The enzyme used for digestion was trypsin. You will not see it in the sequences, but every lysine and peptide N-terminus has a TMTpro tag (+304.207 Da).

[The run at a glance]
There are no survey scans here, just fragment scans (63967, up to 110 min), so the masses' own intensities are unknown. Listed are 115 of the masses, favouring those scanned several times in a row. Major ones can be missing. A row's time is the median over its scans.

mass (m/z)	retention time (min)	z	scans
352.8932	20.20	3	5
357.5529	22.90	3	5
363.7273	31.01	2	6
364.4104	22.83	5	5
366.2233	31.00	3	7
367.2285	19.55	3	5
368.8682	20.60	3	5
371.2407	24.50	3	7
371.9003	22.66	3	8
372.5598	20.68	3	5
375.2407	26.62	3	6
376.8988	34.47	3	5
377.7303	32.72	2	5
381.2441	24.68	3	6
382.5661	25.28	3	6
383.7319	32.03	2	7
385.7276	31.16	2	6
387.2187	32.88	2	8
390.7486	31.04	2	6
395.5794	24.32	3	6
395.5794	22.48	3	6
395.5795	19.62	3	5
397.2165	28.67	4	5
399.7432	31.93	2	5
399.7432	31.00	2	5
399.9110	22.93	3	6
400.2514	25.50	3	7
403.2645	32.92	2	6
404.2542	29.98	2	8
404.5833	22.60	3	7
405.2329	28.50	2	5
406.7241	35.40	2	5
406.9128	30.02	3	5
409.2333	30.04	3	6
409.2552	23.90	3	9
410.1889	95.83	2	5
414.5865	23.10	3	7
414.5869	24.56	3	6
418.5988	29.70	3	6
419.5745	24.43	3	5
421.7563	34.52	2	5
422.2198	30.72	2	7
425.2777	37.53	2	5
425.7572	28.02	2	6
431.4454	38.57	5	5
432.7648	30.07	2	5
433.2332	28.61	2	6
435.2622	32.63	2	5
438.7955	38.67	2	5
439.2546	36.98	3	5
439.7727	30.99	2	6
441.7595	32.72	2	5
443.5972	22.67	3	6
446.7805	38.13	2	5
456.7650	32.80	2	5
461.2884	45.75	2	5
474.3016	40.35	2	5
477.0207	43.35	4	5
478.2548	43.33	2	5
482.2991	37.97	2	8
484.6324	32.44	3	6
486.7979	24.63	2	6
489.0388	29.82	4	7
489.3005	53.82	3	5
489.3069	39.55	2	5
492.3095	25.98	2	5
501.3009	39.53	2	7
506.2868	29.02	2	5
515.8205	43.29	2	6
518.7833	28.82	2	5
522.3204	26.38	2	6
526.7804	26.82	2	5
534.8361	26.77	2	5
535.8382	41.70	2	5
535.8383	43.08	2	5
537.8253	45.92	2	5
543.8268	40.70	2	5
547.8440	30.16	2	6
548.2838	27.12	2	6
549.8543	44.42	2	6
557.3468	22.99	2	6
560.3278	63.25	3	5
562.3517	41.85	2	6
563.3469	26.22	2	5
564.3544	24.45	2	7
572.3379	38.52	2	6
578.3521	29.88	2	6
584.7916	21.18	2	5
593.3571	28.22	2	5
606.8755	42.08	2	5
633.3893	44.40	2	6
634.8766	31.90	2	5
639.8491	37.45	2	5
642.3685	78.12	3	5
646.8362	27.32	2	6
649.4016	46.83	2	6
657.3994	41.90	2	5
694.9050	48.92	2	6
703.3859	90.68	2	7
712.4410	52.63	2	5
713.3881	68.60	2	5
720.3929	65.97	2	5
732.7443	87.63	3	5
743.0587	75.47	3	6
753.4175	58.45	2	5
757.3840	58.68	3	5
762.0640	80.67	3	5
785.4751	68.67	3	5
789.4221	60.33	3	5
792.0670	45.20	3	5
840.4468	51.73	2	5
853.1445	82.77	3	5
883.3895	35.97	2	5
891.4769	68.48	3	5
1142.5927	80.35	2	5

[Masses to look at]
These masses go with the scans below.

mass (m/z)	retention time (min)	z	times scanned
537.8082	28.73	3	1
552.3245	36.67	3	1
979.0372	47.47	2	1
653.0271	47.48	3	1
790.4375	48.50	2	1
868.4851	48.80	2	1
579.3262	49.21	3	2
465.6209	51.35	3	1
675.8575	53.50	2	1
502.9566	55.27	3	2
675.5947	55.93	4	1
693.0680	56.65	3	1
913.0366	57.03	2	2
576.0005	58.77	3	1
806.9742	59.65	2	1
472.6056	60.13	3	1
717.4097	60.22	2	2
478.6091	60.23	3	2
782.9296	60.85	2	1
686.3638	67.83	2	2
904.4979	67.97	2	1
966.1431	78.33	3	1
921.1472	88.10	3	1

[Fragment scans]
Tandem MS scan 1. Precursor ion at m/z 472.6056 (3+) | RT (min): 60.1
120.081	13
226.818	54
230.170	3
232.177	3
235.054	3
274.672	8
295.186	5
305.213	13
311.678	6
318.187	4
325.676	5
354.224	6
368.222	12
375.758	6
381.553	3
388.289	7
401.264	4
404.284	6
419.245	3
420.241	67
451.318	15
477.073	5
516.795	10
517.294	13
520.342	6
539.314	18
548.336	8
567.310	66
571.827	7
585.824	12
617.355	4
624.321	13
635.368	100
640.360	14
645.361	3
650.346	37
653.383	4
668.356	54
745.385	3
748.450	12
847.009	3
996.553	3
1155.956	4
Proposed sequence: DFTIDS(-h2o)K (65%) / DFTID(-h2o)SK (20%)
The site of the modification is ambiguous.
Peaks accounted for, taking the likeliest candidate: y(1) at 451.318, y(2) at 520.342, y(3) at 635.368, y(3)^2 at 318.187, y(4) at 748.450, b(1) at 420.241, b(2) at 567.310, b(3) at 668.356, y(3)-H2O at 617.355, b(3)-H2O at 650.346, a(2) at 539.314, a(3) at 640.360, immonium F at 120.081, tag ion at 305.213

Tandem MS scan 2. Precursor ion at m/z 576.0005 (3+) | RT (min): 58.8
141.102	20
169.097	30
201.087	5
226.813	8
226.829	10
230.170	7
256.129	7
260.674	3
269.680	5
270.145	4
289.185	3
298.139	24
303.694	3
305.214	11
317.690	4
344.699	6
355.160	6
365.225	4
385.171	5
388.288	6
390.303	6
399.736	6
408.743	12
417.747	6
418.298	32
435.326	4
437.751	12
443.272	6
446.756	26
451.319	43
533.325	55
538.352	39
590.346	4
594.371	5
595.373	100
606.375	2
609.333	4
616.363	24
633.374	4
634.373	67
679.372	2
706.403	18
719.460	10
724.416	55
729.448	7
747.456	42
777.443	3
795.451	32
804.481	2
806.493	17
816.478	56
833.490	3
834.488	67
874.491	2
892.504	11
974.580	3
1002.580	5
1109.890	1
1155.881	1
Proposed sequence: LN(deam)TLSPAEGSK (99%)
Peaks accounted for: y(1) at 451.319, y(2) at 538.352, y(2)^2 at 269.680, y(3) at 595.373, y(4) at 724.416, y(5) at 795.451, y(6) at 892.504, y(6)^2 at 446.756, b(1) at 418.298, b(2) at 533.325, b(3) at 634.373, b(4) at 747.456, b(5) at 834.488, b(7) at 1002.580, y(2)-H2O^2 at 260.674, y(3)-H2O^2 at 289.185, y(4)-H2O at 706.403, y(5)-H2O at 777.443, y(6)-H2O at 874.491, y(6)-H2O^2 at 437.751, b(3)-H2O at 616.363, b(4)-H2O at 729.448, b(5)-H2O at 816.478, a(1) at 390.303, a(3) at 606.375, a(4) at 719.460, a(5) at 806.493, a(7) at 974.580, PA-CO internal at 141.102, PA internal at 169.097, AE internal at 201.087, SPA internal at 256.129, PAE internal at 298.139, PAEG internal at 355.160, SPAE internal at 385.171, tag ion at 305.214

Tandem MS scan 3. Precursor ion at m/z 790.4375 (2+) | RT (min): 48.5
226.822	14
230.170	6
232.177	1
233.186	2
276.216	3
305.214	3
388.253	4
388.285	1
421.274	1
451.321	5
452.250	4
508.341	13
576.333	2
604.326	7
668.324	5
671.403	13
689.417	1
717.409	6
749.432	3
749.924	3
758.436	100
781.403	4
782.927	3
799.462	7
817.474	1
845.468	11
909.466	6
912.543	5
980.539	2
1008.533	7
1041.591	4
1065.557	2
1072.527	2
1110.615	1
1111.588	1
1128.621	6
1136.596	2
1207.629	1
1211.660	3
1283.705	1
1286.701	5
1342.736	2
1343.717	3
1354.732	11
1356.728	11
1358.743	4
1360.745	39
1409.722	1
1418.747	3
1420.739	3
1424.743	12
Proposed sequence: M(ox)SELQYGK (99%)
Peaks accounted for: y(1) at 451.321, y(2) at 508.341, y(3) at 671.403, y(4) at 799.462, y(5) at 912.543, y(6) at 1041.591, y(7) at 1128.621, b(1) at 452.250, b(3) at 668.324, b(4) at 781.403, b(5) at 909.466, b(6) at 1072.527, y(7)-H2O at 1110.615, y(7)-NH3 at 1111.588, b(3)-CH4SO at 604.326, b(4)-CH4SO at 717.409, b(5)-CH4SO at 845.468, b(6)-CH4SO at 1008.533, b(7)-CH4SO at 1065.557, p-CH4SO^2 at 758.436, tag ion at 305.214

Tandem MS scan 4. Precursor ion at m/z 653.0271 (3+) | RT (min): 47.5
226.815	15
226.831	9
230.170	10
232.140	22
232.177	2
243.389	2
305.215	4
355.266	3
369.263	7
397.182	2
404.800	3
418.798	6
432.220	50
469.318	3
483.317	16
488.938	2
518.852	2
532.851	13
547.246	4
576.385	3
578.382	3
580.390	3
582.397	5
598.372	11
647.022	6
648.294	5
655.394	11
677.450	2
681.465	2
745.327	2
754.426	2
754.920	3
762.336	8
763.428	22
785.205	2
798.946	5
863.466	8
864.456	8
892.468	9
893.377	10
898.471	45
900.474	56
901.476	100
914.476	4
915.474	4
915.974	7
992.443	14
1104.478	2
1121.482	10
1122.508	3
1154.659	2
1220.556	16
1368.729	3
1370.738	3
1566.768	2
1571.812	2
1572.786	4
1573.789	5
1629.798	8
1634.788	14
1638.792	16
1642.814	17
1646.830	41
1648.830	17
Proposed sequence: KVEVMNTDAEGR (99%)
Peaks accounted for: y(2) at 232.140, y(4) at 432.220, y(5) at 547.246, y(6) at 648.294, y(7) at 762.336, y(8) at 893.377, y(9) at 992.443, y(10) at 1121.482, y(11) at 1220.556, b(1)^2 at 369.263, b(2)^2 at 418.798, b(3)^2 at 483.317, b(4)^2 at 532.851, b(5)^2 at 598.372, b(6)^2 at 655.394, b(8)^2 at 763.428, b(9)^2 at 798.946, b(10)^2 at 863.466, b(8)-H2O^2 at 754.426, b(8)-NH3^2 at 754.920, p-H2O^3 at 647.022, tag ion at 305.215

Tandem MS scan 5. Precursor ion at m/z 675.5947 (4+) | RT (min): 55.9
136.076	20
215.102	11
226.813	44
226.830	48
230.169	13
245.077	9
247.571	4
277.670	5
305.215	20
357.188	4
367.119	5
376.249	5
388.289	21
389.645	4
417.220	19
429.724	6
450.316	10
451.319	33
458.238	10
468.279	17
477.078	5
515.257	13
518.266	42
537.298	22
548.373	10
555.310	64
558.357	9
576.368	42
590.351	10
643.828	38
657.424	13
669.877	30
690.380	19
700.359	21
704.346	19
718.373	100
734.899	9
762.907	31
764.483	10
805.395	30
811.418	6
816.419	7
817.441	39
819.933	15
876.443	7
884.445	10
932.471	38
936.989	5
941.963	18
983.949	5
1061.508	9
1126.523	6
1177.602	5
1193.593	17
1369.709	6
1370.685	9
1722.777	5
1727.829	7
Proposed sequence: YSYVDENGETKTWTGQGR (99%)
Peaks accounted for: y(4) at 417.220, y(5) at 518.266, y(6) at 704.346, y(7) at 805.395, y(9)^2 at 669.877, y(11)^2 at 762.907, y(12)^2 at 819.933, y(13)^2 at 884.445, y(14)^2 at 941.963, b(1) at 468.279, b(2) at 555.310, b(3) at 718.373, b(4) at 817.441, b(5) at 932.471, b(6) at 1061.508, y(12)-NH3^2 at 811.418, b(2)-H2O at 537.298, b(3)-H2O at 700.359, a(3) at 690.380, VD internal at 215.102, DE internal at 245.077, immonium Y at 136.076, tag ion at 305.215

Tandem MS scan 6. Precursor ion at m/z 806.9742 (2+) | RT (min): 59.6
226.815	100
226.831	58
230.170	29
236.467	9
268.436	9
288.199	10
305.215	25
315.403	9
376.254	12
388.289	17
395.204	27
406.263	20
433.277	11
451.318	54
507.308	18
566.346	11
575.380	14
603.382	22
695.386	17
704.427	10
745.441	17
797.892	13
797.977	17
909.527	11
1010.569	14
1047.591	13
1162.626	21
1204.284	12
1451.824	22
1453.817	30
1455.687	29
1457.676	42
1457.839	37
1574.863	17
Proposed sequence: AGGITTLEDK (99%)
Peaks accounted for: y(1) at 451.318, y(2) at 566.346, y(3) at 695.386, y(5) at 909.527, y(6) at 1010.569, b(1) at 376.254, b(2) at 433.277, b(4) at 603.382, b(5) at 704.427, b(8) at 1047.591, b(9) at 1162.626, a(4) at 575.380, p-H2O^2 at 797.977, tag ion at 305.215

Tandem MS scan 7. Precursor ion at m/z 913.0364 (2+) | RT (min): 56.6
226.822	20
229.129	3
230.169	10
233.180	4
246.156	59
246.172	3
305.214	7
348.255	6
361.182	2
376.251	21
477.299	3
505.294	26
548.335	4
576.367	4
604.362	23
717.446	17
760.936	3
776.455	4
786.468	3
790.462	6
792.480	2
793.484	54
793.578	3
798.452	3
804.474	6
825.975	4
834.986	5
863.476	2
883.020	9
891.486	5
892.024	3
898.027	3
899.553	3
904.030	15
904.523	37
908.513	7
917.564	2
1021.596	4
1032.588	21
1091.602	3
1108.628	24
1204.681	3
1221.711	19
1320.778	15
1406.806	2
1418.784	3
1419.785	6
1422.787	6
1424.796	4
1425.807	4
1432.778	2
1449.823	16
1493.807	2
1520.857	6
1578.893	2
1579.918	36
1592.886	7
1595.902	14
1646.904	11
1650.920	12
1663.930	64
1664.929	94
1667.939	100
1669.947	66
Proposed sequence: AEVISIDKDAR (99%)
Peaks accounted for: y(2) at 246.156, y(3) at 361.182, y(4) at 793.484, y(5) at 908.513, y(6) at 1021.596, y(7) at 1108.628, y(8) at 1221.711, y(9) at 1320.778, y(10) at 1449.823, b(1) at 376.251, b(2) at 505.294, b(3) at 604.362, b(4) at 717.446, b(5) at 804.474, b(6) at 917.564, b(7) at 1032.588, b(9) at 1579.918, b(9)^2 at 790.462, b(10)^2 at 825.975, y(2)-NH3 at 229.129, y(4)-NH3 at 776.455, y(5)-NH3 at 891.486, y(7)-NH3 at 1091.602, y(8)-NH3 at 1204.681, b(5)-H2O at 786.468, b(6)-H2O at 899.553, a(1) at 348.255, a(2) at 477.299, a(3) at 576.367, p-H2O^2 at 904.030, p-NH3^2 at 904.523, DK internal at 548.335, tag ion at 305.214

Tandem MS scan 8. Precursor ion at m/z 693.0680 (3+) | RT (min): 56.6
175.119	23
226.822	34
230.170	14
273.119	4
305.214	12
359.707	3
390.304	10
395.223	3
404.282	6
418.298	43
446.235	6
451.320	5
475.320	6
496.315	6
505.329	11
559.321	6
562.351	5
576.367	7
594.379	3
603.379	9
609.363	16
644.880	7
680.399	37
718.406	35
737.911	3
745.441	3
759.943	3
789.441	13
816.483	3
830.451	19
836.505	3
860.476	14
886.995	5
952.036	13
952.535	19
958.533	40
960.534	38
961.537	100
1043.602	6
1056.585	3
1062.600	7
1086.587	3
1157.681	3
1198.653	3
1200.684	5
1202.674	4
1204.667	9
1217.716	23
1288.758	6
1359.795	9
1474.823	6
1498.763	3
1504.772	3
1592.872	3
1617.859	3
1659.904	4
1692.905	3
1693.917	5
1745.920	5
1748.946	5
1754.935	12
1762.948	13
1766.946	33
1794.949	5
Proposed sequence: LGQDAAPEKLGVDR (99%)
Peaks accounted for: y(1) at 175.119, y(4) at 446.235, y(5) at 559.321, y(6)^2 at 496.315, y(8) at 1217.716, y(8)^2 at 609.363, y(9) at 1288.758, y(9)^2 at 644.880, y(10) at 1359.795, y(10)^2 at 680.399, y(11) at 1474.823, y(11)^2 at 737.911, y(13) at 1659.904, y(13)^2 at 830.451, b(1) at 418.298, b(2) at 475.320, b(3) at 603.379, b(4) at 718.406, b(5) at 789.441, b(6) at 860.476, b(8) at 1086.587, b(9)^2 at 759.943, b(10)^2 at 816.483, b(13)^2 at 952.036, y(2)-NH3 at 273.119, y(8)-NH3 at 1200.684, a(1) at 390.304, EK internal at 562.351, tag ion at 305.214, b(13)^2 isotope at 952.535

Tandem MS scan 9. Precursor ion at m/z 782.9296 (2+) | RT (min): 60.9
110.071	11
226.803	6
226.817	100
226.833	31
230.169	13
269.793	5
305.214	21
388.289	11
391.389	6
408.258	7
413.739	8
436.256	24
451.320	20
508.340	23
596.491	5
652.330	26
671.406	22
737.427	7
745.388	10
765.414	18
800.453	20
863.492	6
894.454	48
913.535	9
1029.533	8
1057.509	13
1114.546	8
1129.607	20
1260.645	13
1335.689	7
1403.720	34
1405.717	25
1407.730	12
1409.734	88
Relative to scan 3, this peptide measures about 15.02 Da lighter. Recurring here: scan 3's y(1), y(2) and y(3). Shifted by that mass: that scan's b(5) to 894.454, b(6) to 1057.509.
Proposed sequence: MSELQ(deam)YGK (99%)
Peaks accounted for: y(1) at 451.320, y(2) at 508.340, y(3) at 671.406, y(4) at 800.453, y(5) at 913.535, y(7) at 1129.607, b(1) at 436.256, b(3) at 652.330, b(4) at 765.414, b(5) at 894.454, b(6) at 1057.509, b(7) at 1114.546, a(1) at 408.258, tag ion at 305.214

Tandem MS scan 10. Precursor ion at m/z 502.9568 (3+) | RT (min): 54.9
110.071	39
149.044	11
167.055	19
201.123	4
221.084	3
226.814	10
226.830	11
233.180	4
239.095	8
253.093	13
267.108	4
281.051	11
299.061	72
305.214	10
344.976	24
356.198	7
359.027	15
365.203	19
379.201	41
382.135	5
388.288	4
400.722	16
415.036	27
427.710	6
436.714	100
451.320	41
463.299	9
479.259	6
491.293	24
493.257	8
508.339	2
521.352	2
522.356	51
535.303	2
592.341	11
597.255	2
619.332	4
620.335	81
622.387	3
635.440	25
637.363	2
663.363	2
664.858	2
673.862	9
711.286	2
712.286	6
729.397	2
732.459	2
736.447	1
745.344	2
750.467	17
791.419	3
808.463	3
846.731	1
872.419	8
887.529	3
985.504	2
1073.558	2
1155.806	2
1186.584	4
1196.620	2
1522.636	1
Proposed sequence: WEHDLAK (99%)
Peaks accounted for: y(1) at 451.320, y(2) at 522.356, y(3) at 635.440, y(4) at 750.467, y(5) at 887.529, b(1) at 491.293, b(2) at 620.335, b(3)^2 at 379.201, b(4) at 872.419, b(4)^2 at 436.714, b(5) at 985.504, b(5)^2 at 493.257, y(4)-H2O at 732.459, b(4)-H2O^2 at 427.710, a(1) at 463.299, a(2) at 592.341, a(3) at 729.397, HD internal at 253.093, EH internal at 267.108, EHD internal at 382.135, immonium H at 110.071, tag ion at 305.214

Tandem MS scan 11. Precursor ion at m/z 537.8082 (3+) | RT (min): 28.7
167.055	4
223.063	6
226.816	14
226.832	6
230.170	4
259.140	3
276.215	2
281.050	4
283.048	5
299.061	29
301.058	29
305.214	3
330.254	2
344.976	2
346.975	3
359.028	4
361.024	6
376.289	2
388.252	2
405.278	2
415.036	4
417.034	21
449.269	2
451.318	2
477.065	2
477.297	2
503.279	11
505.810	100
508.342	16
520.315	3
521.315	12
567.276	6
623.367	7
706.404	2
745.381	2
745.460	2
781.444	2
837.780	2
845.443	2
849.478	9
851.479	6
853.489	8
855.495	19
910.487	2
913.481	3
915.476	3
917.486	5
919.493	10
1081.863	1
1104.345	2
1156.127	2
Proposed sequence: none found

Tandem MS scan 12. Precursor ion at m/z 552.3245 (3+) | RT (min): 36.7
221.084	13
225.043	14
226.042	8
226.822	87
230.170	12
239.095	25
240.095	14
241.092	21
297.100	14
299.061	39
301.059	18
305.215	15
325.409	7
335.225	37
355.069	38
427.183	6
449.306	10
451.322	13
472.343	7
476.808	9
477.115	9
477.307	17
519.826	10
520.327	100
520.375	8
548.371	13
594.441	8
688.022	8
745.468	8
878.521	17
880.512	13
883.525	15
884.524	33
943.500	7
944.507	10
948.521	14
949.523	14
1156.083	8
Proposed sequence: unidentified

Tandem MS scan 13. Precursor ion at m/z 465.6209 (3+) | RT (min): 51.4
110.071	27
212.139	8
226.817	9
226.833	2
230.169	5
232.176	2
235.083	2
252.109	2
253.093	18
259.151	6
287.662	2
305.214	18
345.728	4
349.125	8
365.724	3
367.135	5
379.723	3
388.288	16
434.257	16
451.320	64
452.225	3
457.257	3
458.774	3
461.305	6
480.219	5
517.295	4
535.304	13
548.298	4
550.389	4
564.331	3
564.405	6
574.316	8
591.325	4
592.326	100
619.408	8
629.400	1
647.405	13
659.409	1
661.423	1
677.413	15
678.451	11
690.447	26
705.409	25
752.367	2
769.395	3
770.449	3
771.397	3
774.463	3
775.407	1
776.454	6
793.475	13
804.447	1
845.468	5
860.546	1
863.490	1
Proposed sequence: DATLAAPK (40%)
Peaks accounted for: y(1) at 451.320, y(3) at 619.408, y(4) at 690.447, y(4)^2 at 345.728, b(3) at 592.326, b(4) at 705.409, b(5) at 776.454, b(3)-H2O at 574.316, a(3) at 564.331, a(4) at 677.413, tag ion at 305.214

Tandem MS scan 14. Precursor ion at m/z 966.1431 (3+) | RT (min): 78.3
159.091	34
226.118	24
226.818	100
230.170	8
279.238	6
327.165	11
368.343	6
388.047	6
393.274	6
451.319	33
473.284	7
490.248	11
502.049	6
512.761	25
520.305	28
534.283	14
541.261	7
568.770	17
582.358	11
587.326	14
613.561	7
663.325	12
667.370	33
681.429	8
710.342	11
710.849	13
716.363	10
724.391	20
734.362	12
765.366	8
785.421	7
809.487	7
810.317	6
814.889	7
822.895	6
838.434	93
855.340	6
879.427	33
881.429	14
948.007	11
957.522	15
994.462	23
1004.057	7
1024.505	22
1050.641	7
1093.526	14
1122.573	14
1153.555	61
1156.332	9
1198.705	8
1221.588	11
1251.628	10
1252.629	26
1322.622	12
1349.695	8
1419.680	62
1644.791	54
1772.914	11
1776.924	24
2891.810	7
Proposed sequence: GSAFGNWEVPQPTQVDYENNLAR (99%)
Peaks accounted for: y(4) at 473.284, y(5) at 587.326, y(6) at 716.363, y(7) at 879.427, y(8) at 994.462, y(9) at 1093.526, y(10) at 1221.588, y(11) at 1322.622, y(12) at 1419.680, y(12)^2 at 710.342, y(14) at 1644.791, y(14)^2 at 822.895, b(3) at 520.305, b(4) at 667.370, b(5) at 724.391, b(6) at 838.434, b(7) at 1024.505, b(8) at 1153.555, b(9) at 1252.629, b(10) at 1349.695, y(13)-H2O^2 at 765.366, PQ internal at 226.118, QPT internal at 327.165, PTQVD internal at 541.261, immonium W at 159.091, y(12)^2 isotope at 710.849

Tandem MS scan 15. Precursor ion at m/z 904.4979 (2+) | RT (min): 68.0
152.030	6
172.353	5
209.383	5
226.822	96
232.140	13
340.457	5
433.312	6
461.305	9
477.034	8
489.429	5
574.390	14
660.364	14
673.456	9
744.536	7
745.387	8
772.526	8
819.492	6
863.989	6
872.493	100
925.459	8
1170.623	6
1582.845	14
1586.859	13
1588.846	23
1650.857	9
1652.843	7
Proposed sequence: GVLVVM(ox)NDTVLDGR (90%)
Peaks accounted for: y(2) at 232.140, y(6) at 660.364, b(2) at 461.305, b(3) at 574.390, b(4) at 673.456, b(5) at 772.526, a(2) at 433.312, a(5) at 744.536

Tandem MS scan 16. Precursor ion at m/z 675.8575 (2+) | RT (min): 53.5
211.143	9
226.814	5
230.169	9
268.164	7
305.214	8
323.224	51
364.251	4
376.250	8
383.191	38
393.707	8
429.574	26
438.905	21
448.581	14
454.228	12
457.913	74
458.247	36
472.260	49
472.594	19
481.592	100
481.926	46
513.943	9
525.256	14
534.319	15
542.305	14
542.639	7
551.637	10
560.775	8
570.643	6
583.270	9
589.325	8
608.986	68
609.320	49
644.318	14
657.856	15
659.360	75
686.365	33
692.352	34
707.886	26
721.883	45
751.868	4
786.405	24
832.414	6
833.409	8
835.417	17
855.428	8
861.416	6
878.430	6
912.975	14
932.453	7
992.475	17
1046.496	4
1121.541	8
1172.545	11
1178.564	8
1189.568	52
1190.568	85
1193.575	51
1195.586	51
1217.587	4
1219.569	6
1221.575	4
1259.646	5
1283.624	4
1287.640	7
Proposed sequence: NASDWNLAR (90%)
Peaks accounted for: y(5) at 659.360, y(7) at 861.416, y(8) at 932.453, b(4) at 692.352, b(5) at 878.430, b(6) at 992.475, tag ion at 305.214

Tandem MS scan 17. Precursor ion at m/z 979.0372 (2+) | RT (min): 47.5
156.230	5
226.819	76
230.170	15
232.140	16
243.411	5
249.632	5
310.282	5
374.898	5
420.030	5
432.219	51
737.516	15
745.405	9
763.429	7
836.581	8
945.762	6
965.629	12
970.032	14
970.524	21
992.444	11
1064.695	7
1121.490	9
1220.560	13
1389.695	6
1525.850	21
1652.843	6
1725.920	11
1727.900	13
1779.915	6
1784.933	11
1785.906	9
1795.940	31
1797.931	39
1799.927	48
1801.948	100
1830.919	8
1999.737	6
The same neutral mass as scan 4, in a different charge state and at about the same time. The peaks in common include scan 4's b(8)^2, y(2), y(4), y(9), y(10) and y(11).
Proposed sequence: KVEVMNTDAEGR (99%)
Peaks accounted for: y(2) at 232.140, y(4) at 432.219, y(9) at 992.444, y(10) at 1121.490, y(11) at 1220.560, b(1) at 737.516, b(2) at 836.581, b(3) at 965.629, b(4) at 1064.695, b(8) at 1525.850, b(8)^2 at 763.429, b(10) at 1725.920, p-H2O^2 at 970.032, p-NH3^2 at 970.524

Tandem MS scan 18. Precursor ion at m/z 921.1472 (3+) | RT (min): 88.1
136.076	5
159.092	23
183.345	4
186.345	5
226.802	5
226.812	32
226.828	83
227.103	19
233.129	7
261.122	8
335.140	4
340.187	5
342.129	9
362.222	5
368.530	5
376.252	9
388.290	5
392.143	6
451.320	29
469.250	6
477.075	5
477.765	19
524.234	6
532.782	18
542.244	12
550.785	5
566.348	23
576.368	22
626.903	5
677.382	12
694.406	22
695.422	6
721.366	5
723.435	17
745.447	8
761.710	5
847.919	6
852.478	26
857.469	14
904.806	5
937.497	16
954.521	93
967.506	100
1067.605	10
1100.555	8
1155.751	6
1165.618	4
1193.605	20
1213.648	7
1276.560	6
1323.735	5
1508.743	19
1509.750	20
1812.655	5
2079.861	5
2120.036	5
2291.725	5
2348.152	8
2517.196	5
Proposed sequence: ATVFEDPELSDWLPYQDK (99%)
Peaks accounted for: y(1) at 451.320, y(2) at 566.348, y(3) at 694.406, y(4) at 857.469, y(5) at 954.521, y(5)^2 at 477.765, y(6) at 1067.605, b(1) at 376.252, b(3) at 576.368, b(4) at 723.435, b(5) at 852.478, b(6) at 967.506, b(8) at 1193.605, b(11) at 1508.743, y(3)-NH3 at 677.382, y(5)-NH3 at 937.497, y(5)-NH3^2 at 469.250, PE internal at 227.103, PY-CO internal at 233.129, PY internal at 261.122, PEL internal at 340.187, EDP internal at 342.129, FED internal at 392.143, PELSD internal at 542.244, immonium Y at 136.076, immonium W at 159.092, b(11) isotope at 1509.750

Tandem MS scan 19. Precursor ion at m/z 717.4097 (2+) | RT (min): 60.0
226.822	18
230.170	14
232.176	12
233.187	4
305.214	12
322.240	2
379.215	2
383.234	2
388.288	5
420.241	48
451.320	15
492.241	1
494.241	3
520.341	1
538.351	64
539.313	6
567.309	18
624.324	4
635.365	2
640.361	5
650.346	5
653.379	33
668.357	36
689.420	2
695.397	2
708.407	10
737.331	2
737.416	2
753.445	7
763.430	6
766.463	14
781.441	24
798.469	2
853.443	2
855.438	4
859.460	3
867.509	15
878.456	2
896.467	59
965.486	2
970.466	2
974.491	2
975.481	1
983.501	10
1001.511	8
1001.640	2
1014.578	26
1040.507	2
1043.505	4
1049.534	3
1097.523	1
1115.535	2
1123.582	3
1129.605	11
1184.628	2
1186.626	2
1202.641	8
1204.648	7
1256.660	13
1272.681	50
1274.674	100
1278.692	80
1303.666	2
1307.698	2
Proposed sequence: DFTIDSK (99%)
Peaks accounted for: y(1) at 451.320, y(2) at 538.351, y(3) at 653.379, y(4) at 766.463, y(5) at 867.509, y(6) at 1014.578, b(1) at 420.241, b(2) at 567.309, b(3) at 668.357, b(4) at 781.441, b(5) at 896.467, b(6) at 983.501, y(2)-H2O at 520.341, y(3)-H2O at 635.365, b(3)-H2O at 650.346, b(4)-H2O at 763.430, b(5)-H2O at 878.456, b(6)-H2O at 965.486, a(2) at 539.313, a(3) at 640.361, a(4) at 753.445, p-H2O^2 at 708.407, tag ion at 305.214

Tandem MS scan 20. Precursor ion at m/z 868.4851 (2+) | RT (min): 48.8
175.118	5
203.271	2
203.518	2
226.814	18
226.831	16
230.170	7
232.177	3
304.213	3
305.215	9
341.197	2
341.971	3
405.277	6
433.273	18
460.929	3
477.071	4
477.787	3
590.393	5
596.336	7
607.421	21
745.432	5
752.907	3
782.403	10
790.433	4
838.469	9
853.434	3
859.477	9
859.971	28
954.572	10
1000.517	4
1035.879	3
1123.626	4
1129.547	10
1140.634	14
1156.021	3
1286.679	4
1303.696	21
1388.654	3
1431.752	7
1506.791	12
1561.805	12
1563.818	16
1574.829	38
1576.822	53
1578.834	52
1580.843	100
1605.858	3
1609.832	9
Proposed sequence: QYGEAFEKR (99%)
Peaks accounted for: y(1) at 175.118, y(2) at 607.421, y(5) at 954.572, y(5)^2 at 477.787, y(7) at 1140.634, y(8) at 1303.696, b(1) at 433.273, b(2) at 596.336, b(4) at 782.403, b(5) at 853.434, b(7) at 1129.547, y(2)-NH3 at 590.393, y(8)-NH3 at 1286.679, a(1) at 405.277, p-H2O^2 at 859.477, p-NH3^2 at 859.971, tag ion at 305.215

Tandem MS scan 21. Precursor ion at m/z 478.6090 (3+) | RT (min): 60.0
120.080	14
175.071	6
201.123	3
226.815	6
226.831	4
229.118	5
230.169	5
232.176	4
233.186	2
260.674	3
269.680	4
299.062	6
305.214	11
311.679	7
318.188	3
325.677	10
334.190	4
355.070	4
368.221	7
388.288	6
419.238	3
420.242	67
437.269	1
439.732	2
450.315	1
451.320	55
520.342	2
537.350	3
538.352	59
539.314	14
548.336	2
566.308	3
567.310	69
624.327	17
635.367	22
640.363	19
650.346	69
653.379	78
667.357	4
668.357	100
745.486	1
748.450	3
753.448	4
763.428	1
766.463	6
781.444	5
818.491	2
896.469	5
Same neutral mass as scan 19, at another charge and at about the same time. Shared peaks include scan 19's b(2), b(3), b(4), b(5), y(1), y(2), y(3) and y(4).
Proposed sequence: DFTIDSK (99%)
Peaks accounted for: y(1) at 451.320, y(2) at 538.352, y(2)^2 at 269.680, y(3) at 653.379, y(4) at 766.463, b(1) at 420.242, b(2) at 567.310, b(3) at 668.357, b(4) at 781.444, b(5) at 896.469, y(2)-H2O at 520.342, y(2)-H2O^2 at 260.674, y(3)-H2O at 635.367, y(3)-H2O^2 at 318.188, y(4)-H2O at 748.450, b(3)-H2O at 650.346, b(4)-H2O at 763.428, a(2) at 539.314, a(3) at 640.363, a(4) at 753.448, ID-CO internal at 201.123, ID internal at 229.118, immonium F at 120.080, tag ion at 305.214

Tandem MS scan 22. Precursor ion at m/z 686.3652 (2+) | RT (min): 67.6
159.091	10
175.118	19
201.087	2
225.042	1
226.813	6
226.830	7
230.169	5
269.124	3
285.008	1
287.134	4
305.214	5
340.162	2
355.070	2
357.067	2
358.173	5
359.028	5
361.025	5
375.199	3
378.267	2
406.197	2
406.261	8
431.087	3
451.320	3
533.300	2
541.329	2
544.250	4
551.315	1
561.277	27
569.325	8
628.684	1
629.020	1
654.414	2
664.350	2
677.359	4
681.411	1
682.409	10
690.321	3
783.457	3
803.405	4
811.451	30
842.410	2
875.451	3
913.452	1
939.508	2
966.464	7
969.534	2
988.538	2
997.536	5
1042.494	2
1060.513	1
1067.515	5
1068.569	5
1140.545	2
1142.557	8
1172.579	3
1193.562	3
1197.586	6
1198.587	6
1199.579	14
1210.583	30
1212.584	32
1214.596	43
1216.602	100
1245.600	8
Proposed sequence: TYLEWAER (99%)
Peaks accounted for: y(1) at 175.118, y(3) at 375.199, y(4) at 561.277, y(5) at 690.321, y(6) at 803.405, y(7) at 966.464, b(1) at 406.261, b(2) at 569.325, b(3) at 682.409, b(4) at 811.451, b(5) at 997.536, b(6) at 1068.569, y(2)-NH3 at 287.134, y(3)-NH3 at 358.173, y(4)-NH3 at 544.250, b(2)-H2O at 551.315, a(1) at 378.267, a(2) at 541.329, a(3) at 654.414, a(4) at 783.457, a(5) at 969.534, p-H2O^2 at 677.359, YLE internal at 406.197, immonium W at 159.091, tag ion at 305.214

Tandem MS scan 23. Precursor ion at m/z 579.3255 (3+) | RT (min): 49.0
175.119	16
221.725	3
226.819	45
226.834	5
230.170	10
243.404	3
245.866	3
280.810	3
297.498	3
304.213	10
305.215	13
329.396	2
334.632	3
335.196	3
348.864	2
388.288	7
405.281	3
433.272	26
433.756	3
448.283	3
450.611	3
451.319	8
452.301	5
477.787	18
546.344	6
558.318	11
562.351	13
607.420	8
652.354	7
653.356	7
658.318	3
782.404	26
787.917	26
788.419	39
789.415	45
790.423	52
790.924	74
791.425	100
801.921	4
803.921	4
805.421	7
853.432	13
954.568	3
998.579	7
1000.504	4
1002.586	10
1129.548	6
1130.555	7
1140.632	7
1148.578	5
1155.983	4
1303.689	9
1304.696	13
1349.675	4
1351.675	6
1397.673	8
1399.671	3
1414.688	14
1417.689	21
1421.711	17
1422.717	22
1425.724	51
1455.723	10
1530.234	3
The same neutral mass as scan 20, at another charge and at about the same time. Recurring here: that scan's b(5), b(7), y(1), y(2), y(5), y(5)^2, y(7) and y(8).
Proposed sequence: QYGEAFEKR (99%)
Peaks accounted for: y(1) at 175.119, y(2) at 607.420, y(2)^2 at 304.213, y(5) at 954.568, y(5)^2 at 477.787, y(7) at 1140.632, y(8) at 1303.689, y(8)^2 at 652.354, b(1) at 433.272, b(3) at 653.356, b(4) at 782.404, b(5) at 853.432, b(6) at 1000.504, b(7) at 1129.548, y(4)-NH3^2 at 433.756, a(1) at 405.281, tag ion at 305.215, b(7) isotope at 1130.555, y(8) isotope at 1304.696

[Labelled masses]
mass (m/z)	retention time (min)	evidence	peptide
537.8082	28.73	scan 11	not assigned
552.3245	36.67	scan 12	not assigned
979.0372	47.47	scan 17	KVEVMNTDAEGR
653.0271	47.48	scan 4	KVEVMNTDAEGR
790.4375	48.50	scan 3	M(ox)SELQYGK
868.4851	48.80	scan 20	QYGEAFEKR
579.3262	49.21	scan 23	QYGEAFEKR
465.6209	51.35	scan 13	DATLAAPK (only a guess)
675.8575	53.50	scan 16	NASDWNLAR
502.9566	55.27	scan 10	WEHDLAK
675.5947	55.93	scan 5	YSYVDENGETKTWTGQGR
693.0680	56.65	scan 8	LGQDAAPEKLGVDR
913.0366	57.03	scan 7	AEVISIDKDAR
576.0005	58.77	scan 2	LN(deam)TLSPAEGSK
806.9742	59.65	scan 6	AGGITTLEDK
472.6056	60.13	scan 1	DFTIDS(-h2o)K (site uncertain)
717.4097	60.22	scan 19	DFTIDSK
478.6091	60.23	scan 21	DFTIDSK
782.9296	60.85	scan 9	MSELQ(deam)YGK
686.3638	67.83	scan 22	TYLEWAER
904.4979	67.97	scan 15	GVLVVM(ox)NDTVLDGR
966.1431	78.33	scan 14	GSAFGNWEVPQPTQVDYENNLAR
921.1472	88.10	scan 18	ATVFEDPELSDWLPYQDK